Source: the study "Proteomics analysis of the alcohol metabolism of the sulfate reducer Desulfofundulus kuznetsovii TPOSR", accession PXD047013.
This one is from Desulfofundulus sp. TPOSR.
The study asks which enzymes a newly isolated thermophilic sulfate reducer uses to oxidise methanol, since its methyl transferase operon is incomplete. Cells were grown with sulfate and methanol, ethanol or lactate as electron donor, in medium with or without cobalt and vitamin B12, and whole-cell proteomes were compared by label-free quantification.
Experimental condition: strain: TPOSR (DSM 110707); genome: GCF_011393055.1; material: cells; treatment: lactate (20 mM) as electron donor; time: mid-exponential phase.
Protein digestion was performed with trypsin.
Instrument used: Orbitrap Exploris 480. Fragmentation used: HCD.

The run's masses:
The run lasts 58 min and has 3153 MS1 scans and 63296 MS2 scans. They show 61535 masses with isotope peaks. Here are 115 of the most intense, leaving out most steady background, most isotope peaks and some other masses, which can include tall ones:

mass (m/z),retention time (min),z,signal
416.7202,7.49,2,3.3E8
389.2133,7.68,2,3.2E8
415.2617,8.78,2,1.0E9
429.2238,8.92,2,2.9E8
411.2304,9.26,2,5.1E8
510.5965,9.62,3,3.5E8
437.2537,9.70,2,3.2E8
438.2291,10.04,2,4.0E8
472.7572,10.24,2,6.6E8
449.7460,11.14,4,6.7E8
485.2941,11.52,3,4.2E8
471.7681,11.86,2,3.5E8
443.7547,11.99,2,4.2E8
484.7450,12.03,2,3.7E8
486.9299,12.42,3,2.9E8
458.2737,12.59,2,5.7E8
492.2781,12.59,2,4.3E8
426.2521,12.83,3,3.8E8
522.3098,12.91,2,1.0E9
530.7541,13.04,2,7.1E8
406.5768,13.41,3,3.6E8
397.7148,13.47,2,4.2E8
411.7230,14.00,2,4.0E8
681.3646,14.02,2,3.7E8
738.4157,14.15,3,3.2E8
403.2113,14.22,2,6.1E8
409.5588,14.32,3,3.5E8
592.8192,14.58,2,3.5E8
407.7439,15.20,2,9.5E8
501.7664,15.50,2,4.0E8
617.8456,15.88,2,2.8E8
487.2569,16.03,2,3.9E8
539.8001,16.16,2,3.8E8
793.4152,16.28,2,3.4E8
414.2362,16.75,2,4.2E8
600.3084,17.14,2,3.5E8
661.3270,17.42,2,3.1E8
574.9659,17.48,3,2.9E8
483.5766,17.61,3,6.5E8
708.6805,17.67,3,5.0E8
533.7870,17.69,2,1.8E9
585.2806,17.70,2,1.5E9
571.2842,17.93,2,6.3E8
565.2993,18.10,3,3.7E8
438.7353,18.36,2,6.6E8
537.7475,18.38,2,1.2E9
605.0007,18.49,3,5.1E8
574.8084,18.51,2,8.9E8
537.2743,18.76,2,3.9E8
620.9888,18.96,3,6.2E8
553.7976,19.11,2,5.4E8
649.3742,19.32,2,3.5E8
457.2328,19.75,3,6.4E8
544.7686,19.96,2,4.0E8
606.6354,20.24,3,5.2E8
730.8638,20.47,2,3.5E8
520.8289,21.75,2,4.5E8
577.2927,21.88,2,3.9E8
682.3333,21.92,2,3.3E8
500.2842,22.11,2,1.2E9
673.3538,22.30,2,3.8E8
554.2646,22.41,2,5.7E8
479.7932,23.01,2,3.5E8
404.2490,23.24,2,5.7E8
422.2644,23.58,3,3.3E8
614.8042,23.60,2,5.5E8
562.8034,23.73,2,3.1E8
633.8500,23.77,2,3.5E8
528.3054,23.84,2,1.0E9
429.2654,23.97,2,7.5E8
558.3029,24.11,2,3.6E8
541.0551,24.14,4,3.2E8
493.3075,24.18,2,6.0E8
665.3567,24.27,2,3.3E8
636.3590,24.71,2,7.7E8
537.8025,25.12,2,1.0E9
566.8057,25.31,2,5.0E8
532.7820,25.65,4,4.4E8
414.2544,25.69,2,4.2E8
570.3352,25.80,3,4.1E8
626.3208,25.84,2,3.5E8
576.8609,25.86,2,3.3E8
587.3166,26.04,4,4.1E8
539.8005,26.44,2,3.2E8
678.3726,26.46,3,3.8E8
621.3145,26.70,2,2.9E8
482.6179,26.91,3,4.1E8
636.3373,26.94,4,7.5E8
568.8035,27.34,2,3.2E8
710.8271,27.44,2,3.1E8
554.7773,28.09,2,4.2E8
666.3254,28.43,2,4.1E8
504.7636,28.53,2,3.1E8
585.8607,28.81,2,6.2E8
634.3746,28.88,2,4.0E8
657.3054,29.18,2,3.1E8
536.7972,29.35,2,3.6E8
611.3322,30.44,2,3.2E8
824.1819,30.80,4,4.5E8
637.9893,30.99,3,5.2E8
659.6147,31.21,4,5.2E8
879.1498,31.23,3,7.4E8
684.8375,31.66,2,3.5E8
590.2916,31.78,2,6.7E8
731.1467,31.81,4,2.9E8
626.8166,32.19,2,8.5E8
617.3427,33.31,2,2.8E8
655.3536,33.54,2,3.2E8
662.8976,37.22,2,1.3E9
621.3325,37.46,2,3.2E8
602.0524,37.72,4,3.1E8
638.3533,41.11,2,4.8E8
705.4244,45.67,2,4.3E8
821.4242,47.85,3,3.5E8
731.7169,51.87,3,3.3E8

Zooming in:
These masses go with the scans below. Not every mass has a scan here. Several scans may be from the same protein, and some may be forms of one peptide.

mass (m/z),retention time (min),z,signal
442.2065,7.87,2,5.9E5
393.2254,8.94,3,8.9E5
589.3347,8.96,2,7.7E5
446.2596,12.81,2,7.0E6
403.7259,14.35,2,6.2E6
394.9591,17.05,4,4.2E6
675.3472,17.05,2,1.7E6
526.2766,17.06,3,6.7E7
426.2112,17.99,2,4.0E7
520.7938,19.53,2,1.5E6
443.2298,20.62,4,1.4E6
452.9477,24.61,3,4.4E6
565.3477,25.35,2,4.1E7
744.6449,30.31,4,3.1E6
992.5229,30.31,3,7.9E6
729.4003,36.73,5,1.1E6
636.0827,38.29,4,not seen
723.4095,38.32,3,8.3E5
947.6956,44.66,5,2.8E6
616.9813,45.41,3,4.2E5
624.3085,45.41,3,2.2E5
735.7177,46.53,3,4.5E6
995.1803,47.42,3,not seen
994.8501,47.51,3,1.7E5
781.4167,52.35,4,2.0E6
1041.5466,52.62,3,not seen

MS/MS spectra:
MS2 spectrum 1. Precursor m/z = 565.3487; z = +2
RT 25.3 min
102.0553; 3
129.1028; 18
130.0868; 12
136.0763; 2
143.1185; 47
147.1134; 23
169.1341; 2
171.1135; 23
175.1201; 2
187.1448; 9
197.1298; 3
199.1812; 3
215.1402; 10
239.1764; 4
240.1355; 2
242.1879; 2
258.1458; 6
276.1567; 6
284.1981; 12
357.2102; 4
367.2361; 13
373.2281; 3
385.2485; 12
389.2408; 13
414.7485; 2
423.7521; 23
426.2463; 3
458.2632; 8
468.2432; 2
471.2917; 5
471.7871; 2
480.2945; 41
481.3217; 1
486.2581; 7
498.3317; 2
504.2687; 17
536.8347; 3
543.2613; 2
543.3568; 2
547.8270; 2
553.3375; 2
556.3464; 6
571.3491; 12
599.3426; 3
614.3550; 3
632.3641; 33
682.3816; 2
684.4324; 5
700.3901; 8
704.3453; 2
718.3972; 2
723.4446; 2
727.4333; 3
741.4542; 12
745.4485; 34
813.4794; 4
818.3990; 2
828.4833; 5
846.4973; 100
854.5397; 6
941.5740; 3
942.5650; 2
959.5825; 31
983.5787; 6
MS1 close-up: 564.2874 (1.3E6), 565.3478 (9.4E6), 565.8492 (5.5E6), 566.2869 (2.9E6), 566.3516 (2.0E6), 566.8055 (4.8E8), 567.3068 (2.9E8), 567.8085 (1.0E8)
Match: GLITIKDIEK
How sure: confident, 99%
From: Inosine-5'-monophosphate dehydrogenase (guaB, A0A1M6CIL3, Desulfofundulus thermosubterraneus)
Peak labels: 147.1134 -> y1, 276.1567 -> y2, 389.2408 -> y3, 504.2687 -> y4, 632.3641 -> y5, 745.4485 -> y6, 373.2281 -> y6++, 846.4973 -> y7, 423.7521 -> y7++, 959.5825 -> y8, 480.2945 -> y8++, 536.8347 -> y9++, 171.1135 -> b2, 284.1981 -> b3, 385.2485 -> b4, 498.3317 -> b5, 741.4542 -> b7, 854.5397 -> b8, 983.5787 -> b9, 129.1028 -> y1-H2O, 130.0868 -> y1-NH3, 258.1458 -> y2-H2O, 486.2581 -> y4-H2O, 614.3550 -> y5-H2O, 727.4333 -> y6-H2O, 828.4833 -> y7-H2O, 414.7485 -> y7-H2O++, 941.5740 -> y8-H2O, 471.2917 -> y8-H2O++, 367.2361 -> b4-H2O, 723.4446 -> b7-H2O, 143.1185 -> a2, 556.3464 -> parent-H2O++, 187.1448 -> int. IT-CO, 197.1298 -> int. IT-H2O, 215.1402 -> int. IT, 242.1879 -> int. IK, 458.2632 -> int. TIKD, 102.0553 -> E immonium

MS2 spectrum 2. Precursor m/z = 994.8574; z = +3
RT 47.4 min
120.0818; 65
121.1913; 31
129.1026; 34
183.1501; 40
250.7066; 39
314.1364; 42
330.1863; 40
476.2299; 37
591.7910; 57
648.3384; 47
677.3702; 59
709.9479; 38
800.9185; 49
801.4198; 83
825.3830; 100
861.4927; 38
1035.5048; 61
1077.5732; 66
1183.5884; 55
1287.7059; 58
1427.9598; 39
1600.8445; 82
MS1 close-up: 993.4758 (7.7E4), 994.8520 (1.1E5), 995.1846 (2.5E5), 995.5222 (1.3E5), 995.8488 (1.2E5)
Match: SEHGVISDPIFLSPESPISEALLLM[+15.9949]ER
How sure: probable, 90%
From: Inosine-5'-monophosphate dehydrogenase (guaB, A0A1M6CIL3, Desulfofundulus thermosubterraneus)
Peak labels: 677.3702 -> y5, 861.4927 -> y7, 1077.5732 -> y9, 1287.7059 -> y11, 1600.8445 -> y14, 800.9185 -> y14++, 825.3830 -> b8, 1035.5048 -> b10, 591.7910 -> b11++, 648.3384 -> b12++, 330.1863 -> y5-H2O++, 314.1364 -> int. SPE, 120.0818 -> F immonium, 801.4198 -> y14++ 13C

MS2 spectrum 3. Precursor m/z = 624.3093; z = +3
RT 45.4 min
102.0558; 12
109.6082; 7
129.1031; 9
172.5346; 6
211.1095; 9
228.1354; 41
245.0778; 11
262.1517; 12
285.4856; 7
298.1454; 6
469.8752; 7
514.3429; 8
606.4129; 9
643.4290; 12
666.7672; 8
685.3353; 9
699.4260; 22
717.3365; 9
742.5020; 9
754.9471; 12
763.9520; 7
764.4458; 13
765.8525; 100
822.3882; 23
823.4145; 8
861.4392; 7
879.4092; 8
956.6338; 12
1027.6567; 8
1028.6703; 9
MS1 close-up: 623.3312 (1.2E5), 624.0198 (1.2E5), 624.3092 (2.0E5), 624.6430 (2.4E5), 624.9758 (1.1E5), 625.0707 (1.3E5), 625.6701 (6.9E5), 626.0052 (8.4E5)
Match: LNIPLMSAAMDTVTESR and a sodium ion in place of a proton (+21.982 Da), position not fixed by the fragments
How sure: possible, 40%
Other possibilities: something unlisted - possible, 60%
From: Inosine-5'-monophosphate dehydrogenase (guaB, A0A1M6CIL3, Desulfofundulus thermosubterraneus), if the peptide is right
Peak labels: 262.1517 -> y2, 717.3365 -> y13++, 765.8525 -> y14++, 822.3882 -> y15++, 879.4092 -> y16++, 228.1354 -> b2, 211.1095 -> b2-NH3, 102.0558 -> E immonium

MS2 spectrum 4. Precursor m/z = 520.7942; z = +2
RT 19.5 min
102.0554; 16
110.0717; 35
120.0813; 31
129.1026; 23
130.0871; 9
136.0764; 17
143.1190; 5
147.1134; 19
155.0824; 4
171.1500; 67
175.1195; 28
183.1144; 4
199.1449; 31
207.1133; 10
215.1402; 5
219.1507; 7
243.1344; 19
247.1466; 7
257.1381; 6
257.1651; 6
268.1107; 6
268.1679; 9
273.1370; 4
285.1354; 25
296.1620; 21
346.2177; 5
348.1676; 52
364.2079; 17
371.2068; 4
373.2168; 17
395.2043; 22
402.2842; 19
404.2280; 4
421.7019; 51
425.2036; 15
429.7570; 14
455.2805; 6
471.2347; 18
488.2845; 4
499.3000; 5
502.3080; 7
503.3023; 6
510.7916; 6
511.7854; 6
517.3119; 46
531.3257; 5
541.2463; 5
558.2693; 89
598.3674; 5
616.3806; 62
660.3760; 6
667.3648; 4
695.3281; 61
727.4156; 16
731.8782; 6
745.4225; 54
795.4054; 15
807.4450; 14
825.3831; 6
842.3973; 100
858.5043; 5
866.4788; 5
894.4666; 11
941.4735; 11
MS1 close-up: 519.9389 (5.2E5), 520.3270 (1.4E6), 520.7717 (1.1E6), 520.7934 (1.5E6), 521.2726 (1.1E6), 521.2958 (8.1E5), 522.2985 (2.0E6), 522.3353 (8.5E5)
Match: [-17.0265]-QALEVDRVK
How sure: confident, 99%
From: Inosine-5'-monophosphate dehydrogenase (guaB, A0A1M6CIL3, Desulfofundulus thermosubterraneus)
Peak labels: 147.1134 -> y1, 402.2842 -> y3, 517.3119 -> y4, 616.3806 -> y5, 745.4225 -> y6, 373.2168 -> y6++, 858.5043 -> y7, 429.7570 -> y7++, 296.1620 -> b3, 425.2036 -> b4, 795.4054 -> b7, 894.4666 -> b8, 129.1026 -> y1-H2O, 130.0871 -> y1-NH3, 499.3000 -> y4-H2O, 598.3674 -> y5-H2O, 727.4156 -> y6-H2O, 364.2079 -> y6-H2O++, 155.0824 -> a2, 268.1679 -> a3, 866.4788 -> a8, 511.7854 -> parent-H2O++, 371.2068 -> int. VDR, 102.0554 -> E immonium

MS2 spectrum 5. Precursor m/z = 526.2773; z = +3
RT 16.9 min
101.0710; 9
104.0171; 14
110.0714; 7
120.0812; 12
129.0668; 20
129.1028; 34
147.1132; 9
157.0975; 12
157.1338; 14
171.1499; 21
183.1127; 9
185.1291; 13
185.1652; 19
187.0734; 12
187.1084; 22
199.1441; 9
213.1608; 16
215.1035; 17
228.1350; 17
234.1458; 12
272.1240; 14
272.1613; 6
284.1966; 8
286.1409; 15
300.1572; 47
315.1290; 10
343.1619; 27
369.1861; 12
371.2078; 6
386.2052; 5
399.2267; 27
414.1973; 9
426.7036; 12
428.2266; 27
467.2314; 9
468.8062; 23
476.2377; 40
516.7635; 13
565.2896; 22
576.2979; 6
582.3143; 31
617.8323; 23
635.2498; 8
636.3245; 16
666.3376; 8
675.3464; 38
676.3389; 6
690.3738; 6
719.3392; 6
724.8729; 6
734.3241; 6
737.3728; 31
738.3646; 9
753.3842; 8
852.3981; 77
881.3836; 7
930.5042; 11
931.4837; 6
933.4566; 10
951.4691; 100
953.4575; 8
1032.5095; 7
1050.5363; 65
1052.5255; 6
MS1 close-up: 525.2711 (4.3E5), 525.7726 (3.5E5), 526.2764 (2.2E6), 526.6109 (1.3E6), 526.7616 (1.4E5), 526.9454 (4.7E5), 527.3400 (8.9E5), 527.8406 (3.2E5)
Match: AGVDAIVVDTAHGHSK
How sure: confident, 99%
From: Inosine-5'-monophosphate dehydrogenase (guaB, A0A1M6CIL3, Desulfofundulus thermosubterraneus)
Peak labels: 147.1132 -> y1, 234.1458 -> y2, 371.2078 -> y3, 428.2266 -> y4, 565.2896 -> y5, 636.3245 -> y6, 737.3728 -> y7, 369.1861 -> y7++, 852.3981 -> y8, 426.7036 -> y8++, 951.4691 -> y9, 476.2377 -> y9++, 1050.5363 -> y10, 582.3143 -> y11++, 617.8323 -> y12++, 675.3464 -> y13++, 753.3842 -> y15++, 129.0668 -> b2, 228.1350 -> b3, 343.1619 -> b4, 414.1973 -> b5, 129.1028 -> y1-H2O, 933.4566 -> y9-H2O, 467.2314 -> y9-H2O++, 516.7635 -> y10-H2O++, 666.3376 -> y13-H2O++, 101.0710 -> a2, 386.2052 -> a5, 157.0975 -> int. GV, 157.1338 -> int. AI-CO, 171.1499 -> int. VV-CO, 185.1291 -> int. AI, 185.1652 -> int. IV-CO, 187.0734 -> int. DA, 187.1084 -> int. VD-CO, 199.1441 -> int. VV, 213.1608 -> int. IV, 215.1035 -> int. VD, 272.1240 -> int. GVD, 284.1966 -> int. AIV, 286.1409 -> int. VDA, 300.1572 -> int. DAI, 399.2267 -> int. VDAI, 110.0714 -> H immonium

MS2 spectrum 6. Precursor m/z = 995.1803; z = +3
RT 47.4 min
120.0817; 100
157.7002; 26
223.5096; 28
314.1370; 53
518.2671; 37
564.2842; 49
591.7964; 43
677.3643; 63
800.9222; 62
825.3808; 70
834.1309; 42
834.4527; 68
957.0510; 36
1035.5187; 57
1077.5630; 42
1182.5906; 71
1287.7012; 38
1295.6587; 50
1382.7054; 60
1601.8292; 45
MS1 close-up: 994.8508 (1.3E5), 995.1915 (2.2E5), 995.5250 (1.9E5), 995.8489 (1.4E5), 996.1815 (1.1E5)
Match: SEHGVISDPIFLSPESPISEALLLM[+15.9949]ER picked at isotope +1
How sure: probable, 90%
From: Inosine-5'-monophosphate dehydrogenase (guaB, A0A1M6CIL3, Desulfofundulus thermosubterraneus)
Peak labels: 564.2842 -> y4, 677.3643 -> y5, 1077.5630 -> y9, 1287.7012 -> y11, 800.9222 -> y14++, 825.3808 -> b8, 1035.5187 -> b10, 518.2671 -> b10++, 1182.5906 -> b11, 591.7964 -> b11++, 1295.6587 -> b12, 1382.7054 -> b13, 314.1370 -> int. SPE, 120.0817 -> F immonium

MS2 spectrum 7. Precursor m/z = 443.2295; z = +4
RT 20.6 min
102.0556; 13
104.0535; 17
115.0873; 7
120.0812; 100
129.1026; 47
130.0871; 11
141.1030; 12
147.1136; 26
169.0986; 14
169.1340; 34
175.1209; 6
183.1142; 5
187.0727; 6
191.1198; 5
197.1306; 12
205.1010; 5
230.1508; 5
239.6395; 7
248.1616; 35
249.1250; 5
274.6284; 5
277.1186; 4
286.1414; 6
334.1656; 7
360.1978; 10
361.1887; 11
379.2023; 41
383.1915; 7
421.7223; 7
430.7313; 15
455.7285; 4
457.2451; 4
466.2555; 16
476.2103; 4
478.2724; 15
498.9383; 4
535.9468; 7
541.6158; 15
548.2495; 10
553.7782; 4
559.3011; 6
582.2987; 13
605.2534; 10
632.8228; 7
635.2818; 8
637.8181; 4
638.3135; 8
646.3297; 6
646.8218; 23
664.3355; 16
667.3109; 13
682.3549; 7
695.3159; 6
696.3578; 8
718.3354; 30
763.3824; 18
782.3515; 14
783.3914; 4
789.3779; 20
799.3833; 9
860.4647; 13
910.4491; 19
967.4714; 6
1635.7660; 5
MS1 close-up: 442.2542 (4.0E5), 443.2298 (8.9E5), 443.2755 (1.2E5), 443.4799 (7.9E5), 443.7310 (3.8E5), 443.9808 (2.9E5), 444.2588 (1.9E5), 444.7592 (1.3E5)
Match: FERDFSKPVGEVMTK
How sure: confident, 99%
From: Inosine-5'-monophosphate dehydrogenase (guaB, A0A1M6CIL3, Desulfofundulus thermosubterraneus)
Peak labels: 147.1136 -> y1, 248.1616 -> y2, 379.2023 -> y3, 478.2724 -> y4, 239.6395 -> y4++, 664.3355 -> y6, 860.4647 -> y8, 430.7313 -> y8++, 541.6158 -> y14+++, 277.1186 -> b2, 548.2495 -> b4, 274.6284 -> b4++, 695.3159 -> b5, 782.3515 -> b6, 910.4491 -> b7, 455.7285 -> b7++, 582.2987 -> b10++, 646.8218 -> b11++, 696.3578 -> b12++, 129.1026 -> y1-H2O, 130.0871 -> y1-NH3, 230.1508 -> y2-H2O, 361.1887 -> y3-H2O, 646.3297 -> y6-H2O, 421.7223 -> y8-H2O++, 637.8181 -> b11-H2O++, 638.3135 -> b11-NH3++, 249.1250 -> a2, 169.1340 -> int. PV-CO, 187.0727 -> int. GE, 197.1306 -> int. PV, 286.1414 -> int. VGE, 383.1915 -> int. PVGE, 102.0556 -> E immonium, 104.0535 -> M immonium, 120.0812 -> F immonium

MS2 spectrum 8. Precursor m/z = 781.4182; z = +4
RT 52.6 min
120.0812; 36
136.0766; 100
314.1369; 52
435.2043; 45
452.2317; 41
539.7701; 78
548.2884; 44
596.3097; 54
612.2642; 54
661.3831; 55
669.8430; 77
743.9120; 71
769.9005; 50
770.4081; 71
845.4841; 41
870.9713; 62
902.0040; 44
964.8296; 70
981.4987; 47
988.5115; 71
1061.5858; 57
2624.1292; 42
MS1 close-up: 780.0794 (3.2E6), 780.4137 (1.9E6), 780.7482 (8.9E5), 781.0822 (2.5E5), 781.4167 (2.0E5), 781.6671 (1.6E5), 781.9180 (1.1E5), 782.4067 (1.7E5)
Match: RSEHGVISDPIFLSPESPISEALLLMER
How sure: probable, 90%
From: Inosine-5'-monophosphate dehydrogenase (guaB, A0A1M6CIL3, Desulfofundulus thermosubterraneus)
Peak labels: 435.2043 -> y3, 548.2884 -> y4, 661.3831 -> y5, 845.4841 -> y7, 1061.5858 -> y9, 539.7701 -> b10++, 596.3097 -> b11++, 669.8430 -> b12++, 769.9005 -> b14++, 314.1369 -> int. SPE, 120.0812 -> F immonium, 770.4081 -> b14++ 13C

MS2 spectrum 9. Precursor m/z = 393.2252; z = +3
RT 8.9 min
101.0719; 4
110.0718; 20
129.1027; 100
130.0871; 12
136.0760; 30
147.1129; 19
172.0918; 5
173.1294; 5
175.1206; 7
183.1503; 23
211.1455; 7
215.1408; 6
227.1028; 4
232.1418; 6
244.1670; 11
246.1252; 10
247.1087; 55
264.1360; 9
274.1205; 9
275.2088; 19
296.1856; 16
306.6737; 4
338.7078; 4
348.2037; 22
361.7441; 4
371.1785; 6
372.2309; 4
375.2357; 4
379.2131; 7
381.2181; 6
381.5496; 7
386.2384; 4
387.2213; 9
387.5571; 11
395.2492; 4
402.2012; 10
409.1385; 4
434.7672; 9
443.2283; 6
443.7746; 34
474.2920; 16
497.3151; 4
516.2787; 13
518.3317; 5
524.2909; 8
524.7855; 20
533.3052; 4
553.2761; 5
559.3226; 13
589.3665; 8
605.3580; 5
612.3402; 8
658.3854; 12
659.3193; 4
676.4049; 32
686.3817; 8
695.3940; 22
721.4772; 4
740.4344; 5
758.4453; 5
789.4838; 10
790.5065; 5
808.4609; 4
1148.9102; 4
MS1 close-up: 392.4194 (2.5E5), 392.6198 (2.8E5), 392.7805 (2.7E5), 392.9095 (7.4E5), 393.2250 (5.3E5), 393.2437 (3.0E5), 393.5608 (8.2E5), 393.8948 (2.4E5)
Match: QYPLSAKDKK
How sure: confident, 98%
From: Inosine-5'-monophosphate dehydrogenase (guaB, A0A1M6CIL3, Desulfofundulus thermosubterraneus)
Peak labels: 147.1129 -> y1, 275.2088 -> y2, 518.3317 -> y4, 589.3665 -> y5, 676.4049 -> y6, 338.7078 -> y6++, 789.4838 -> y7, 395.2492 -> y7++, 443.7746 -> y8++, 296.1856 -> y8+++, 516.2787 -> b9++, 129.1027 -> y1-H2O, 130.0871 -> y1-NH3, 372.2309 -> y3-H2O, 658.3854 -> y6-H2O, 386.2384 -> y7-H2O++, 434.7672 -> y8-H2O++, 274.1205 -> b2-H2O, 371.1785 -> b3-H2O, 443.2283 -> b8-H2O++, 101.0719 -> a1, 264.1360 -> a2, 387.2213 -> parent-H2O+++, 402.2012 -> int. SAKD, 612.3402 -> int. PLSAKD, 136.0760 -> Y immonium, 387.5571 -> parent-H2O+++ 13C

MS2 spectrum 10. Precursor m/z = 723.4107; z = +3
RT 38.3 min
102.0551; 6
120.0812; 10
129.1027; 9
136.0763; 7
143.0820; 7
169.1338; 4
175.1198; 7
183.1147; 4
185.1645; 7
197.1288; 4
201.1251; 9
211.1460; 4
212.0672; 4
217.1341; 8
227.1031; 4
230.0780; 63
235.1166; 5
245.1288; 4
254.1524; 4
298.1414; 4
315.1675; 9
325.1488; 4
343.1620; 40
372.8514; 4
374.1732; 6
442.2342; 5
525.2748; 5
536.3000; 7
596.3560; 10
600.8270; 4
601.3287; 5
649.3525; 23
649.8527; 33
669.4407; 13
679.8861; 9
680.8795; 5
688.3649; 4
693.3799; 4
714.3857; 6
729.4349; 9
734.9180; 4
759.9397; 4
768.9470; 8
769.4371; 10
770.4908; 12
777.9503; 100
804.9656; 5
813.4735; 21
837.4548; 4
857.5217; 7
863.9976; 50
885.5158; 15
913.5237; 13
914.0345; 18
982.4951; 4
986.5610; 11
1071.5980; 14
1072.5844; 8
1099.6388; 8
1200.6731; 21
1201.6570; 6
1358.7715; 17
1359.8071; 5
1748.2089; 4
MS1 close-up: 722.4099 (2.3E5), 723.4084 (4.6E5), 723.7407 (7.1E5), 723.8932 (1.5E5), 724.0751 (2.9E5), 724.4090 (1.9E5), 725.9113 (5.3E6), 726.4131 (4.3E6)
Match: DNLVTAPVGTTLEQAKEILR
How sure: probable, 90%
From: Inosine-5'-monophosphate dehydrogenase (guaB, A0A1M6CIL3, Desulfofundulus thermosubterraneus)
Peak labels: 175.1198 -> y1, 857.5217 -> y7, 986.5610 -> y8, 1099.6388 -> y9, 1358.7715 -> y12, 679.8861 -> y12++, 777.9503 -> y14++, 813.4735 -> y15++, 863.9976 -> y16++, 913.5237 -> y17++, 230.0780 -> b2, 343.1620 -> b3, 442.2342 -> b4, 768.9470 -> y14-H2O++, 769.4371 -> y14-NH3++, 804.9656 -> y15-NH3++, 212.0672 -> b2-H2O, 325.1488 -> b3-H2O, 525.2748 -> b5-H2O, 315.1675 -> a3, 169.1338 -> int. PV-CO, 183.1147 -> int. VT-H2O, 197.1288 -> int. PV, 201.1251 -> int. VT, 254.1524 -> int. PVG, 102.0551 -> E immonium

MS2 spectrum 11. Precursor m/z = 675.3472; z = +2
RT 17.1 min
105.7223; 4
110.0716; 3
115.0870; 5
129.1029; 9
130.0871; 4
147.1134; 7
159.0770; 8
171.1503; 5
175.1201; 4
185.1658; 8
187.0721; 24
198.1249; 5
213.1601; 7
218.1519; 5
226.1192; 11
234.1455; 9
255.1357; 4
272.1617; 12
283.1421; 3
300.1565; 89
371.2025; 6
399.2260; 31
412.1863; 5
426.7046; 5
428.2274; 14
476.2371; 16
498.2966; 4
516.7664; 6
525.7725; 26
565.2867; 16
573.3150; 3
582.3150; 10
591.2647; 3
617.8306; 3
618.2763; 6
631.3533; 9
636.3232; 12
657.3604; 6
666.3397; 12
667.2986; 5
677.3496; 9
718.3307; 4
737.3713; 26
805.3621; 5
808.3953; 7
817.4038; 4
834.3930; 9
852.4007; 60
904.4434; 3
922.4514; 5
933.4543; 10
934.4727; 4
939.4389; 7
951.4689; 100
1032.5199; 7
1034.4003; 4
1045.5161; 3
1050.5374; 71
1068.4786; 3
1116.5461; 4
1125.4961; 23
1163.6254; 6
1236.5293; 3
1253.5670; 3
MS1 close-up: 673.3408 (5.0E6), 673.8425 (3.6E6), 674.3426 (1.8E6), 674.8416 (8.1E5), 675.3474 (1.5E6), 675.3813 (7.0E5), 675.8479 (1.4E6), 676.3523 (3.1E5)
Against scan 5, the neutral mass is about 227.13 Da lighter. The two peak together, so the shorter may have broken off the longer in the ion source. Recurring here: that scan's y7, y8, y8++, y9, y9++, y10, y11++ and y12++. Moved by the same mass: that scan's b5 to 187.0721 (b2 here).
Match: DAIVVDTAHGHSK
How sure: confident, 99%
From: Inosine-5'-monophosphate dehydrogenase (guaB, A0A1M6CIL3, Desulfofundulus thermosubterraneus)
Peak labels: 147.1134 -> y1, 234.1455 -> y2, 371.2025 -> y3, 428.2274 -> y4, 565.2867 -> y5, 636.3232 -> y6, 737.3713 -> y7, 852.4007 -> y8, 426.7046 -> y8++, 951.4689 -> y9, 476.2371 -> y9++, 1050.5374 -> y10, 525.7725 -> y10++, 1163.6254 -> y11, 582.3150 -> y11++, 617.8306 -> y12++, 187.0721 -> b2, 300.1565 -> b3, 399.2260 -> b4, 498.2966 -> b5, 1116.5461 -> b11, 129.1029 -> y1-H2O, 130.0871 -> y1-NH3, 834.3930 -> y8-H2O, 933.4543 -> y9-H2O, 1032.5199 -> y10-H2O, 516.7664 -> y10-H2O++, 573.3150 -> y11-H2O++, 159.0770 -> a2, 272.1617 -> a3, 666.3397 -> parent-H2O++, 185.1658 -> int. IV-CO, 213.1601 -> int. IV, 110.0716 -> H immonium

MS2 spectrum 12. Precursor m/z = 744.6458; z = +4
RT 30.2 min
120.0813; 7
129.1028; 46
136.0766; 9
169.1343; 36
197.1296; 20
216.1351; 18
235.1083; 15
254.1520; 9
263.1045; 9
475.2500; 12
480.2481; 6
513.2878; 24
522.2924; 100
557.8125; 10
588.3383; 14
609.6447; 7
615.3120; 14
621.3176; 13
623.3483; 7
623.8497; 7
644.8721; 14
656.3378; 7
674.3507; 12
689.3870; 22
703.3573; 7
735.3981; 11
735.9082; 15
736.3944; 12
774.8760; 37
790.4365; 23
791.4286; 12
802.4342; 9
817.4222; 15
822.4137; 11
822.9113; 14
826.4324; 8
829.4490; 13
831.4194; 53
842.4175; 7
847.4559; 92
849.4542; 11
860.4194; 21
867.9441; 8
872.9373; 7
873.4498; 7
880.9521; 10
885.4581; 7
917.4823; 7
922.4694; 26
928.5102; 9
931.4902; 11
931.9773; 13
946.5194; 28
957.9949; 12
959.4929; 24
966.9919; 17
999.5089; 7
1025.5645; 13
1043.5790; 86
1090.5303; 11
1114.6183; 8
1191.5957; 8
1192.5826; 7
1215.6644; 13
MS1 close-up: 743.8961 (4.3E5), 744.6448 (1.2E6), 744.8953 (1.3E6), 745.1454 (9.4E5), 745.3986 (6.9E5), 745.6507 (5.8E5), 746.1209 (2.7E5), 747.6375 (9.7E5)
Match: DFSKPVGEVMTKDNLVTAPVGTTLEQAK
How sure: confident, 99%
From: Inosine-5'-monophosphate dehydrogenase (guaB, A0A1M6CIL3, Desulfofundulus thermosubterraneus)
Peak labels: 475.2500 -> y4, 588.3383 -> y5, 689.3870 -> y6, 790.4365 -> y7, 847.4559 -> y8, 946.5194 -> y9, 1043.5790 -> y10, 522.2924 -> y10++, 1114.6183 -> y11, 557.8125 -> y11++, 1215.6644 -> y12, 263.1045 -> b2, 674.3507 -> b6, 860.4194 -> b8, 959.4929 -> b9, 480.2481 -> b9++, 1090.5303 -> b10, 774.8760 -> b14++, 831.4194 -> b15++, 880.9521 -> b16++, 621.3176 -> b17+++, 966.9919 -> b18++, 129.1028 -> y1-H2O, 829.4490 -> y8-H2O, 928.5102 -> y9-H2O, 1025.5645 -> y10-H2O, 513.2878 -> y10-H2O++, 656.3378 -> b6-H2O, 822.4137 -> b15-H2O++, 822.9113 -> b15-NH3++, 922.4694 -> b17-H2O++, 957.9949 -> b18-H2O++, 235.1083 -> a2, 931.4902 -> a9, 169.1343 -> int. PV-CO, 197.1296 -> int. PV, 216.1351 -> int. SK, 254.1520 -> int. PVG, 120.0813 -> F immonium

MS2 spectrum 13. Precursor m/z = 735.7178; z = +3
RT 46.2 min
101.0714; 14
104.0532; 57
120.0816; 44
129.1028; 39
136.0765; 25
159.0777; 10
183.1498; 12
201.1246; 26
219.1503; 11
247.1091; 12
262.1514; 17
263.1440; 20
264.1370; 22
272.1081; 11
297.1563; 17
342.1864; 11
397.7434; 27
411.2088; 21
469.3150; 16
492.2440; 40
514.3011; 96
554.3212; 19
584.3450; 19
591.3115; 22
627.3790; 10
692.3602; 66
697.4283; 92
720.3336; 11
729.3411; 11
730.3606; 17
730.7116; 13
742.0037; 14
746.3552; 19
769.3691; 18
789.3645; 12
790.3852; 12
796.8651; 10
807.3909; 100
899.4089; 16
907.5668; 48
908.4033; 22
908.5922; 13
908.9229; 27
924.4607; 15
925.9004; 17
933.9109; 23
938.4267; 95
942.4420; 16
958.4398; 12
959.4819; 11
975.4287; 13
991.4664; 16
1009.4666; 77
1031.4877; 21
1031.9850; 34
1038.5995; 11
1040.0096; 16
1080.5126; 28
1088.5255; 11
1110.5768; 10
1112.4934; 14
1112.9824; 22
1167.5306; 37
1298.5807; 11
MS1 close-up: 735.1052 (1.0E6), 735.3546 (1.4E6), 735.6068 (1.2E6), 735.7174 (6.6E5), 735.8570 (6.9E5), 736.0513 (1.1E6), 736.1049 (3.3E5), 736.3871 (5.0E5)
Match: DIKLNIPLMSAAMDTVTESR
How sure: confident, 99%
From: Inosine-5'-monophosphate dehydrogenase (guaB, A0A1M6CIL3, Desulfofundulus thermosubterraneus)
Peak labels: 262.1514 -> y2, 492.2440 -> y4, 591.3115 -> y5, 692.3602 -> y6, 807.3909 -> y7, 938.4267 -> y8, 1009.4666 -> y9, 1080.5126 -> y10, 1167.5306 -> y11, 1298.5807 -> y12, 584.3450 -> b5, 697.4283 -> b6, 397.7434 -> b7++, 907.5668 -> b8, 1038.5995 -> b9, 991.4664 -> y9-H2O, 746.3552 -> y14-NH3++, 554.3212 -> b10-H2O++, 201.1246 -> a2, 159.0777 -> int. SA, 342.1864 -> int. PLM, 469.3150 -> int. IKLN, 104.0532 -> M immonium

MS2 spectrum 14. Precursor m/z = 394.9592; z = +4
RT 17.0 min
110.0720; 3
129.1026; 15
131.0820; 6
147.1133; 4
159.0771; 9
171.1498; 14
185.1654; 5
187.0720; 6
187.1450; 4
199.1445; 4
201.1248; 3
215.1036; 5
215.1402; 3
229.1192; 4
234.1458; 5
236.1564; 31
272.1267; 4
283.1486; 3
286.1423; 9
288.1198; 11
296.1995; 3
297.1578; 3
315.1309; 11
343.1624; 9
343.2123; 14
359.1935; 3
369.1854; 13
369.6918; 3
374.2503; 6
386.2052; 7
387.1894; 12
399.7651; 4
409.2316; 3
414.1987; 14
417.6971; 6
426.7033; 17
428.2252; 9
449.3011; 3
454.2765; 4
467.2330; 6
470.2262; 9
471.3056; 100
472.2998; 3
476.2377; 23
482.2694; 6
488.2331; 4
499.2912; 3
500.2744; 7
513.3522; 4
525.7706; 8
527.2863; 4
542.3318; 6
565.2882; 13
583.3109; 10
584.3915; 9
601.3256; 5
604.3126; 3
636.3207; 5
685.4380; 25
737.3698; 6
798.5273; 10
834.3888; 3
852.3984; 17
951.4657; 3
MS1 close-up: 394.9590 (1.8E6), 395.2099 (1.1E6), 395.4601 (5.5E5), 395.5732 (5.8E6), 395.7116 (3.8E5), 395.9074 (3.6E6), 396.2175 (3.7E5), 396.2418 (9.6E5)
Same neutral mass as scan 5, in a different charge state and at about the same time. The peaks in common include that scan's y5, y6, y7, y7++, y8, y8++, y9 and y9++.
Match: AGVDAIVVDTAHGHSK
How sure: confident, 99%
From: Inosine-5'-monophosphate dehydrogenase (guaB, A0A1M6CIL3, Desulfofundulus thermosubterraneus)
Peak labels: 147.1133 -> y1, 234.1458 -> y2, 428.2252 -> y4, 565.2882 -> y5, 283.1486 -> y5++, 636.3207 -> y6, 737.3698 -> y7, 369.1854 -> y7++, 852.3984 -> y8, 426.7033 -> y8++, 951.4657 -> y9, 476.2377 -> y9++, 525.7706 -> y10++, 343.1624 -> b4, 414.1987 -> b5, 527.2863 -> b6, 129.1026 -> y1-H2O, 834.3888 -> y8-H2O, 417.6971 -> y8-H2O++, 467.2330 -> y9-H2O++, 386.2052 -> a5, 499.2912 -> a6, 272.1267 -> int. GVD, 286.1423 -> int. VDA, 288.1198 -> int. DTA, 387.1894 -> int. VDTA, 110.0720 -> H immonium

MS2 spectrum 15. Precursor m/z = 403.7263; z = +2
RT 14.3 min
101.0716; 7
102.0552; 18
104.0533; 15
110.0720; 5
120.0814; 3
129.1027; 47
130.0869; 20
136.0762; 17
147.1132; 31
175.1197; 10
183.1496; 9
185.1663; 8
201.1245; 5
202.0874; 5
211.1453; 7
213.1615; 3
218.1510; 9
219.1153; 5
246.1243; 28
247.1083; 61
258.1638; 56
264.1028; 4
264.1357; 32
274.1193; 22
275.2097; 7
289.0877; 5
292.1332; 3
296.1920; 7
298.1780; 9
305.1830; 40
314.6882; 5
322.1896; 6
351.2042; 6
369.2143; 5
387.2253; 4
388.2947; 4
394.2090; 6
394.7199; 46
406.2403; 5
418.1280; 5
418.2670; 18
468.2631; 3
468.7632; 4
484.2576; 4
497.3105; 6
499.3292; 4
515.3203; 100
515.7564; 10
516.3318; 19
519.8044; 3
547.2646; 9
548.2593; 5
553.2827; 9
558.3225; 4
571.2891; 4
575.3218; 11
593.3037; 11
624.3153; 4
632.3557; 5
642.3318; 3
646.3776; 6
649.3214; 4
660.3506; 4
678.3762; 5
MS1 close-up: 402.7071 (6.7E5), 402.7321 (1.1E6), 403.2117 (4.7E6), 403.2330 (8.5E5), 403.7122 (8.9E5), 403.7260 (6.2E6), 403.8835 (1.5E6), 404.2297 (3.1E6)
Against scan 9, the neutral mass is about 371.22 Da lighter. The peaks in common include scan 9's y1. Moved by the same mass, divided by the ion's charge: scan 9's y5 to 218.1510 (y2 here), y6 to 305.1830 (y3 here), y7 to 418.2670 (y4 here), y8++ to 258.1638 (y5++ here).
Match: QYPLSAK
How sure: confident, 99%
From: Inosine-5'-monophosphate dehydrogenase (guaB, A0A1M6CIL3, Desulfofundulus thermosubterraneus)
Peak labels: 147.1132 -> y1, 218.1510 -> y2, 305.1830 -> y3, 418.2670 -> y4, 515.3203 -> y5, 258.1638 -> y5++, 292.1332 -> b2, 129.1027 -> y1-H2O, 130.0869 -> y1-NH3, 201.1245 -> y2-NH3, 497.3105 -> y5-H2O, 274.1193 -> b2-H2O, 484.2576 -> b4-H2O, 571.2891 -> b5-H2O, 642.3318 -> b6-H2O, 101.0716 -> a1, 264.1357 -> a2, 394.7199 -> parent-H2O++, 183.1496 -> int. PL-CO, 211.1453 -> int. PL, 298.1780 -> int. PLS, 369.2143 -> int. PLSA, 136.0762 -> Y immonium

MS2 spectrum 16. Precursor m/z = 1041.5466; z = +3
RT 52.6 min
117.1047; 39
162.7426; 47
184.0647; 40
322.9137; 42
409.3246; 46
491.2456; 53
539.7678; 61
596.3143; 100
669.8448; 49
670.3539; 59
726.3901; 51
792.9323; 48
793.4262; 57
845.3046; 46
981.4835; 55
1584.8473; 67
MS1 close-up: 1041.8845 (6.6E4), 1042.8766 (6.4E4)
Same neutral mass as scan 8, in a different charge state and at about the same time. The peaks in common include that scan's b10++, b11++ and b12++.
Match: RSEHGVISDPIFLSPESPISEALLLMER
How sure: possible, 60%
Other possibilities: something unlisted - possible, 40%
From: Inosine-5'-monophosphate dehydrogenase (guaB, A0A1M6CIL3, Desulfofundulus thermosubterraneus), if the peptide is right
Peak labels: 1584.8473 -> y14, 792.9323 -> y14++, 981.4835 -> b9, 491.2456 -> b9++, 539.7678 -> b10++, 596.3143 -> b11++, 669.8448 -> b12++, 726.3901 -> b13++

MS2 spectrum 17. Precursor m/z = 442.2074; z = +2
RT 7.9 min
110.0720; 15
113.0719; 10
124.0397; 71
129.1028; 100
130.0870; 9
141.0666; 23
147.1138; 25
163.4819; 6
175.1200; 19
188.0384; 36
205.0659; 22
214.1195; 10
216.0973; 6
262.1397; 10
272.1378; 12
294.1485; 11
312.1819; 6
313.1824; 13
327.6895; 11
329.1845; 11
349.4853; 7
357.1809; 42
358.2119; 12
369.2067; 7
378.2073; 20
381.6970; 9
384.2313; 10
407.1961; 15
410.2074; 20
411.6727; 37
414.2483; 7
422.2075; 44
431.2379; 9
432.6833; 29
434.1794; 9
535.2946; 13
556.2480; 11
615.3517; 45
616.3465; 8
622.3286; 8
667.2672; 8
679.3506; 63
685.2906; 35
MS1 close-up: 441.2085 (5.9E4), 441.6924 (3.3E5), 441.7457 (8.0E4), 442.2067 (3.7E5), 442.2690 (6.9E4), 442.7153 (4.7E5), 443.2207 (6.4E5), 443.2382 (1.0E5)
Match: GM[+15.9949]GSLGAM[+15.9949]K
How sure: confident, 99%
From: Inosine-5'-monophosphate dehydrogenase (guaB, A0A1M6CIL3, Desulfofundulus thermosubterraneus)
Peak labels: 147.1138 -> y1, 294.1485 -> y2, 422.2075 -> y4, 535.2946 -> y5, 622.3286 -> y6, 679.3506 -> y7, 205.0659 -> b2, 129.1028 -> y1-H2O, 130.0870 -> y1-NH3, 358.2119 -> y4-CH4SO, 615.3517 -> y7-CH4SO, 141.0666 -> b2-CH4SO, 410.2074 -> parent-CH4SO++, 329.1845 -> int. SLGA

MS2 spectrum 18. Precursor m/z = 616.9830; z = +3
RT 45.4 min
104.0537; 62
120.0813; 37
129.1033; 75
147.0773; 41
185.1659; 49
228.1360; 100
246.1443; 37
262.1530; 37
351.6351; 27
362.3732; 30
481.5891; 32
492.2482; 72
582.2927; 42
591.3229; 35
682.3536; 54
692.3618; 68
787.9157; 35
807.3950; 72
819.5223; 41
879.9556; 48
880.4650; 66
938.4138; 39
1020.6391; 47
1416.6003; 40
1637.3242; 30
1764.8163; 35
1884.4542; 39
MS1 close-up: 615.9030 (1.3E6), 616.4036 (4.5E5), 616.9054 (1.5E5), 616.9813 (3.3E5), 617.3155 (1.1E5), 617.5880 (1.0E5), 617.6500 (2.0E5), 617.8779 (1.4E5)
Relative to scan 13, this peptide measures about 356.20 Da lighter. Recurring here: that scan's y2, y4, y5, y6, y7 and y8. Shifted by that mass: that scan's b5 to 228.1360 (b2 here).
Match: LNIPLMSAAMDTVTESR
How sure: probable, 90%
From: Inosine-5'-monophosphate dehydrogenase (guaB, A0A1M6CIL3, Desulfofundulus thermosubterraneus)
Peak labels: 262.1530 -> y2, 492.2482 -> y4, 591.3229 -> y5, 692.3618 -> y6, 807.3950 -> y7, 938.4138 -> y8, 228.1360 -> b2, 104.0537 -> M immonium

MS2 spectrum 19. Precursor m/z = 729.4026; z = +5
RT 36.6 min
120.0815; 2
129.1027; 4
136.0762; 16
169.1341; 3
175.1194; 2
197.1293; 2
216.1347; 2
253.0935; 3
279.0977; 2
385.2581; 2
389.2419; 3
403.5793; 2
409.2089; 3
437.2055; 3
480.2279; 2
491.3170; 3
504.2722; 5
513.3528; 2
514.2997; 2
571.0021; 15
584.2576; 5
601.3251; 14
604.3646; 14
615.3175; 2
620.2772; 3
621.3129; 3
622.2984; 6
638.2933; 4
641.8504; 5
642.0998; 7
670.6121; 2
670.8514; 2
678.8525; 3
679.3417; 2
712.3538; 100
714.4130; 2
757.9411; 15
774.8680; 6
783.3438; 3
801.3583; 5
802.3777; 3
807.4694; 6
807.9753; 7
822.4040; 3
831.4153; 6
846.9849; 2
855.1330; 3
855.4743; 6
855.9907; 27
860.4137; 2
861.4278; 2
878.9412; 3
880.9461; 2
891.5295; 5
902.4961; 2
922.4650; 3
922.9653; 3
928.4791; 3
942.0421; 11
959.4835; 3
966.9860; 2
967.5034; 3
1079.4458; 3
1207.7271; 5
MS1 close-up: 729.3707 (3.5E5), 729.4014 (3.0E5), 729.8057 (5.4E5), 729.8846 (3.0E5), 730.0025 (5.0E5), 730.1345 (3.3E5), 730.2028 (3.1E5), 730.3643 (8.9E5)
Compared with scan 12, this peptide measures about 667.42 Da heavier. The peaks in common include scan 12's b8, b9, b14++, b15++, b16++, b17+++ and b18++. Shifted by that mass, divided by the ion's charge: scan 12's y10++ to 855.9907 (y15++ here), y11++ to 891.5295 (y16++ here).
Match: DFSKPVGEVMTKDNLVTAPVGTTLEQAKEILRR
How sure: probable, 90%
From: Inosine-5'-monophosphate dehydrogenase (guaB, A0A1M6CIL3, Desulfofundulus thermosubterraneus)
Peak labels: 175.1194 -> y1, 757.9411 -> y13++, 807.4694 -> y14++, 855.9907 -> y15++, 571.0021 -> y15+++, 891.5295 -> y16++, 942.0421 -> y17++, 860.4137 -> b8, 959.4835 -> b9, 774.8680 -> b14++, 831.4153 -> b15++, 880.9461 -> b16++, 621.3129 -> b17+++, 966.9860 -> b18++, 846.9849 -> y15-H2O++, 822.4040 -> b15-H2O++, 922.4650 -> b17-H2O++, 922.9653 -> b17-NH3++, 120.0815 -> F immonium, 807.9753 -> y14++ 13C

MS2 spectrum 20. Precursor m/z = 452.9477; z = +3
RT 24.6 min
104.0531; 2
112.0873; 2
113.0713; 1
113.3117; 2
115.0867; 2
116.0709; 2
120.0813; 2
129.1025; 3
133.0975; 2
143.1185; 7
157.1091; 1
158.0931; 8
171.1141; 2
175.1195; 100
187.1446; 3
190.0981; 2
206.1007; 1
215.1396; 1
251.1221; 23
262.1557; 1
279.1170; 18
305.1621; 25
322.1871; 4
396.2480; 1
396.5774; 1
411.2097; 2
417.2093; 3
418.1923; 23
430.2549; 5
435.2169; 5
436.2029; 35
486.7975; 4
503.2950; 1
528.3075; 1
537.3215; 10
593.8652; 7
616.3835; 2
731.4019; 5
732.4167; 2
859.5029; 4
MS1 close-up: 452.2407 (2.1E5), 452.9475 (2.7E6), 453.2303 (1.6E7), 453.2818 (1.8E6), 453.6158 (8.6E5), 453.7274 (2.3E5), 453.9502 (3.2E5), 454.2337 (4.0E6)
Against scan 1, this peptide measures about 227.14 Da heavier. Recurring here: that scan's b2. Moved by the same mass, divided by the ion's charge: scan 1's y2 to 503.2950 (y4 here), y3 to 616.3835 (y5 here), y4 to 731.4019 (y6 here), y5 to 859.5029 (y7 here), y6++ to 486.7975 (y8++ here).
Match: GLITIKDIEKAR
How sure: confident, 99%
From: Inosine-5'-monophosphate dehydrogenase (guaB, A0A1M6CIL3, Desulfofundulus thermosubterraneus)
Peak labels: 175.1195 -> y1, 503.2950 -> y4, 616.3835 -> y5, 731.4019 -> y6, 859.5029 -> y7, 430.2549 -> y7++, 486.7975 -> y8++, 537.3215 -> y9++, 593.8652 -> y10++, 396.2480 -> y10+++, 171.1141 -> b2, 157.1091 -> y1-H2O, 158.0931 -> y1-NH3, 143.1185 -> a2, 187.1446 -> int. IT-CO, 215.1396 -> int. IT, 112.0873 -> R-NH3 immonium

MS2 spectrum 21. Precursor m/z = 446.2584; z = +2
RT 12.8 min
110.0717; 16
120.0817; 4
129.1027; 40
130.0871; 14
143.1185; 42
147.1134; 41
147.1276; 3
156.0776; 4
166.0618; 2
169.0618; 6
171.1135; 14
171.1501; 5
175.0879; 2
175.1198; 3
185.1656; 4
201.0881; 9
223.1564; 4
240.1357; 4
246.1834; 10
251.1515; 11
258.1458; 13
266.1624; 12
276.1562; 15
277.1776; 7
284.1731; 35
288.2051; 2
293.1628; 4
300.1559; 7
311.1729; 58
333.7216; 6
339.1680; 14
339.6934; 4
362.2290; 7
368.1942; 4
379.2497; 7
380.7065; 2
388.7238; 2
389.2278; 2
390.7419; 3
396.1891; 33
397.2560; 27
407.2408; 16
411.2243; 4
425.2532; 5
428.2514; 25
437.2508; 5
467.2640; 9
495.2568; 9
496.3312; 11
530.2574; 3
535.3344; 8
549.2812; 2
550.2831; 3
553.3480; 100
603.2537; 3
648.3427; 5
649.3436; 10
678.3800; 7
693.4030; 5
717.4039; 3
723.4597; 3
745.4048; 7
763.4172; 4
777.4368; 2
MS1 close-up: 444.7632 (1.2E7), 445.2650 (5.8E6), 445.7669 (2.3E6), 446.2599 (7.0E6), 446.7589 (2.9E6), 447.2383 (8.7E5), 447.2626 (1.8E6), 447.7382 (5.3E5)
Match: [-18.0106]-EGGIGVIHK
How sure: probable, 90%
From: Inosine-5'-monophosphate dehydrogenase (guaB, A0A1M6CIL3, Desulfofundulus thermosubterraneus)
Peak labels: 147.1134 -> y1, 284.1731 -> y2, 397.2560 -> y3, 496.3312 -> y4, 553.3480 -> y5, 277.1776 -> y5++, 333.7216 -> y6++, 723.4597 -> y7, 362.2290 -> y7++, 390.7419 -> y8++, 169.0618 -> b2, 339.1680 -> b4, 396.1891 -> b5, 495.2568 -> b6, 745.4048 -> b8, 129.1027 -> y1-H2O, 130.0871 -> y1-NH3, 266.1624 -> y2-H2O, 379.2497 -> y3-H2O, 311.1729 -> a4, 368.1942 -> a5, 467.2640 -> a6, 717.4039 -> a8, 437.2508 -> parent-H2O++, 143.1185 -> int. GI-CO, 171.1135 -> int. GI, 223.1564 -> int. IH-CO, 251.1515 -> int. IH, 407.2408 -> int. GVIH, 110.0717 -> H immonium

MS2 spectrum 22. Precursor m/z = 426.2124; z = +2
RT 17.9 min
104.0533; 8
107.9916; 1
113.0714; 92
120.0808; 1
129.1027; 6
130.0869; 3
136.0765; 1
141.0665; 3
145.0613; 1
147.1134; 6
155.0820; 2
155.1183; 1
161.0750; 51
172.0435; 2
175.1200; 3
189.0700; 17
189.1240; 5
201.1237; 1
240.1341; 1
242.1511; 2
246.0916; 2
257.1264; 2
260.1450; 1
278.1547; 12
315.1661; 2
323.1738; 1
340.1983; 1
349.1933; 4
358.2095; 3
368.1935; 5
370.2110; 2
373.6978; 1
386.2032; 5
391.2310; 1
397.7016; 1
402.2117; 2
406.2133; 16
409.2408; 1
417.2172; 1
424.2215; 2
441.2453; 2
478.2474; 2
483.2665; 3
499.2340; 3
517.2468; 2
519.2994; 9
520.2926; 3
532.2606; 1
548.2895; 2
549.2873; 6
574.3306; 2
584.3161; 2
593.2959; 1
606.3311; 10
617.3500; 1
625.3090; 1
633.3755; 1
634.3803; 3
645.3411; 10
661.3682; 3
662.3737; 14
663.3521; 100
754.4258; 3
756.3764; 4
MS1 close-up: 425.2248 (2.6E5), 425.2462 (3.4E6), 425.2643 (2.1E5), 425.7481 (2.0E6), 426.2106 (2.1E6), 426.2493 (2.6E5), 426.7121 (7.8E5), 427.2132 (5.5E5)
Match: GMGSLGAMK
How sure: confident, 99%
From: Inosine-5'-monophosphate dehydrogenase (guaB, A0A1M6CIL3, Desulfofundulus thermosubterraneus)
Peak labels: 147.1134 -> y1, 278.1547 -> y2, 349.1933 -> y3, 406.2133 -> y4, 519.2994 -> y5, 606.3311 -> y6, 663.3521 -> y7, 397.7016 -> y8++, 189.0700 -> b2, 246.0916 -> b3, 129.1027 -> y1-H2O, 130.0869 -> y1-NH3, 260.1450 -> y2-H2O, 645.3411 -> y7-H2O, 323.1738 -> y7-H2O++, 161.0750 -> a2, 145.0613 -> int. GS, 201.1237 -> int. SL, 242.1511 -> int. LGA, 315.1661 -> int. GSLG, 104.0533 -> M immonium

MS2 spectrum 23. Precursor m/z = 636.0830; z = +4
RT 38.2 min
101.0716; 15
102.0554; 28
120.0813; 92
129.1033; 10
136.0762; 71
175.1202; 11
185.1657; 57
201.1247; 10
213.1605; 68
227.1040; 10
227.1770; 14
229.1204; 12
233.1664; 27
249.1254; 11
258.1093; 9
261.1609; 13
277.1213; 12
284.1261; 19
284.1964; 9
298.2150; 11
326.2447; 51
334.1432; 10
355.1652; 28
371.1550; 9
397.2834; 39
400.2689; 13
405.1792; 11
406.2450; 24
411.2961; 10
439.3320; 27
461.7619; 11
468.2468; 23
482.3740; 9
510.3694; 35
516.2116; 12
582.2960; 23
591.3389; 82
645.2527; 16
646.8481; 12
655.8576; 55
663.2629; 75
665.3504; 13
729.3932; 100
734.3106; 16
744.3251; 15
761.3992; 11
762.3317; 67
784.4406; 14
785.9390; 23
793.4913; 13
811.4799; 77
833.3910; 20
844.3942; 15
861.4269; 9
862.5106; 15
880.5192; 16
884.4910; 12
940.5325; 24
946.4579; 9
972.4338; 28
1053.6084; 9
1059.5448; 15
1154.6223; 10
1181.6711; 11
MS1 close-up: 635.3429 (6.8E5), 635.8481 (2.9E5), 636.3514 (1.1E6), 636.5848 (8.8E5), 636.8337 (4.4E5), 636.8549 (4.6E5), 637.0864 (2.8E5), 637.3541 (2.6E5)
Match: unassigned

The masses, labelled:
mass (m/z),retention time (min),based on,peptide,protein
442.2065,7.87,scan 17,GM[+15.9949]GSLGAM[+15.9949]K,guaB
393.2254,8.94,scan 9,QYPLSAKDKK,guaB
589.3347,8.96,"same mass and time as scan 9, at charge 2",QYPLSAKDKK,guaB
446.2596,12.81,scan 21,[-18.0106]-EGGIGVIHK,guaB
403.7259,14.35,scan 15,QYPLSAK,guaB
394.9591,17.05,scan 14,AGVDAIVVDTAHGHSK,guaB
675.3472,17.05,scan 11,DAIVVDTAHGHSK,guaB
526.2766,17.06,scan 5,AGVDAIVVDTAHGHSK,guaB
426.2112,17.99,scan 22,GMGSLGAMK,guaB
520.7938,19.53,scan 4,[-17.0265]-QALEVDRVK,guaB
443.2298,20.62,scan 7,FERDFSKPVGEVMTK,guaB
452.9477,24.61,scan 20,GLITIKDIEKAR,guaB
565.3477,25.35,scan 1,GLITIKDIEK,guaB
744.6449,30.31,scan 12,DFSKPVGEVMTKDNLVTAPVGTTLEQAK,guaB
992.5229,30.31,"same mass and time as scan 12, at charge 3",DFSKPVGEVMTKDNLVTAPVGTTLEQAK,guaB
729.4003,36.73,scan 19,DFSKPVGEVMTKDNLVTAPVGTTLEQAKEILRR,guaB
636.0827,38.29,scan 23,unassigned,-
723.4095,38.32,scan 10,DNLVTAPVGTTLEQAKEILR,guaB
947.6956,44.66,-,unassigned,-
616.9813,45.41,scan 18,LNIPLMSAAMDTVTESR,guaB
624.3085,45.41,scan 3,"LNIPLMSAAMDTVTESR, carrying a sodium ion in place of a proton (+21.982 Da) at an undetermined site (only a guess)","guaB, if the peptide is right"
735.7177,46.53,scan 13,DIKLNIPLMSAAMDTVTESR,guaB
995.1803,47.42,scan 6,SEHGVISDPIFLSPESPISEALLLM[+15.9949]ER picked at isotope +1,guaB
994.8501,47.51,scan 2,SEHGVISDPIFLSPESPISEALLLM[+15.9949]ER,guaB
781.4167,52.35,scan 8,RSEHGVISDPIFLSPESPISEALLLMER,guaB
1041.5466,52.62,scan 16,RSEHGVISDPIFLSPESPISEALLLMER (uncertain),"guaB, if the peptide is right"

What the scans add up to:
- Scans 1, 2, 4, 5, 6, 7, 8, 9, 10, 11, 12, 13, 14, 15, 17, 18, 19, 20, 21 and 22: 17 peptides of Inosine-5'-monophosphate dehydrogenase (guaB, A0A1M6CIL3, Desulfofundulus thermosubterraneus). These scans cover residues 40-59, 67-75, 82-118, 143-178, 195-216, 241-256 and 388-396 of its 486 residues. Scans 3 and 16 may belong here too.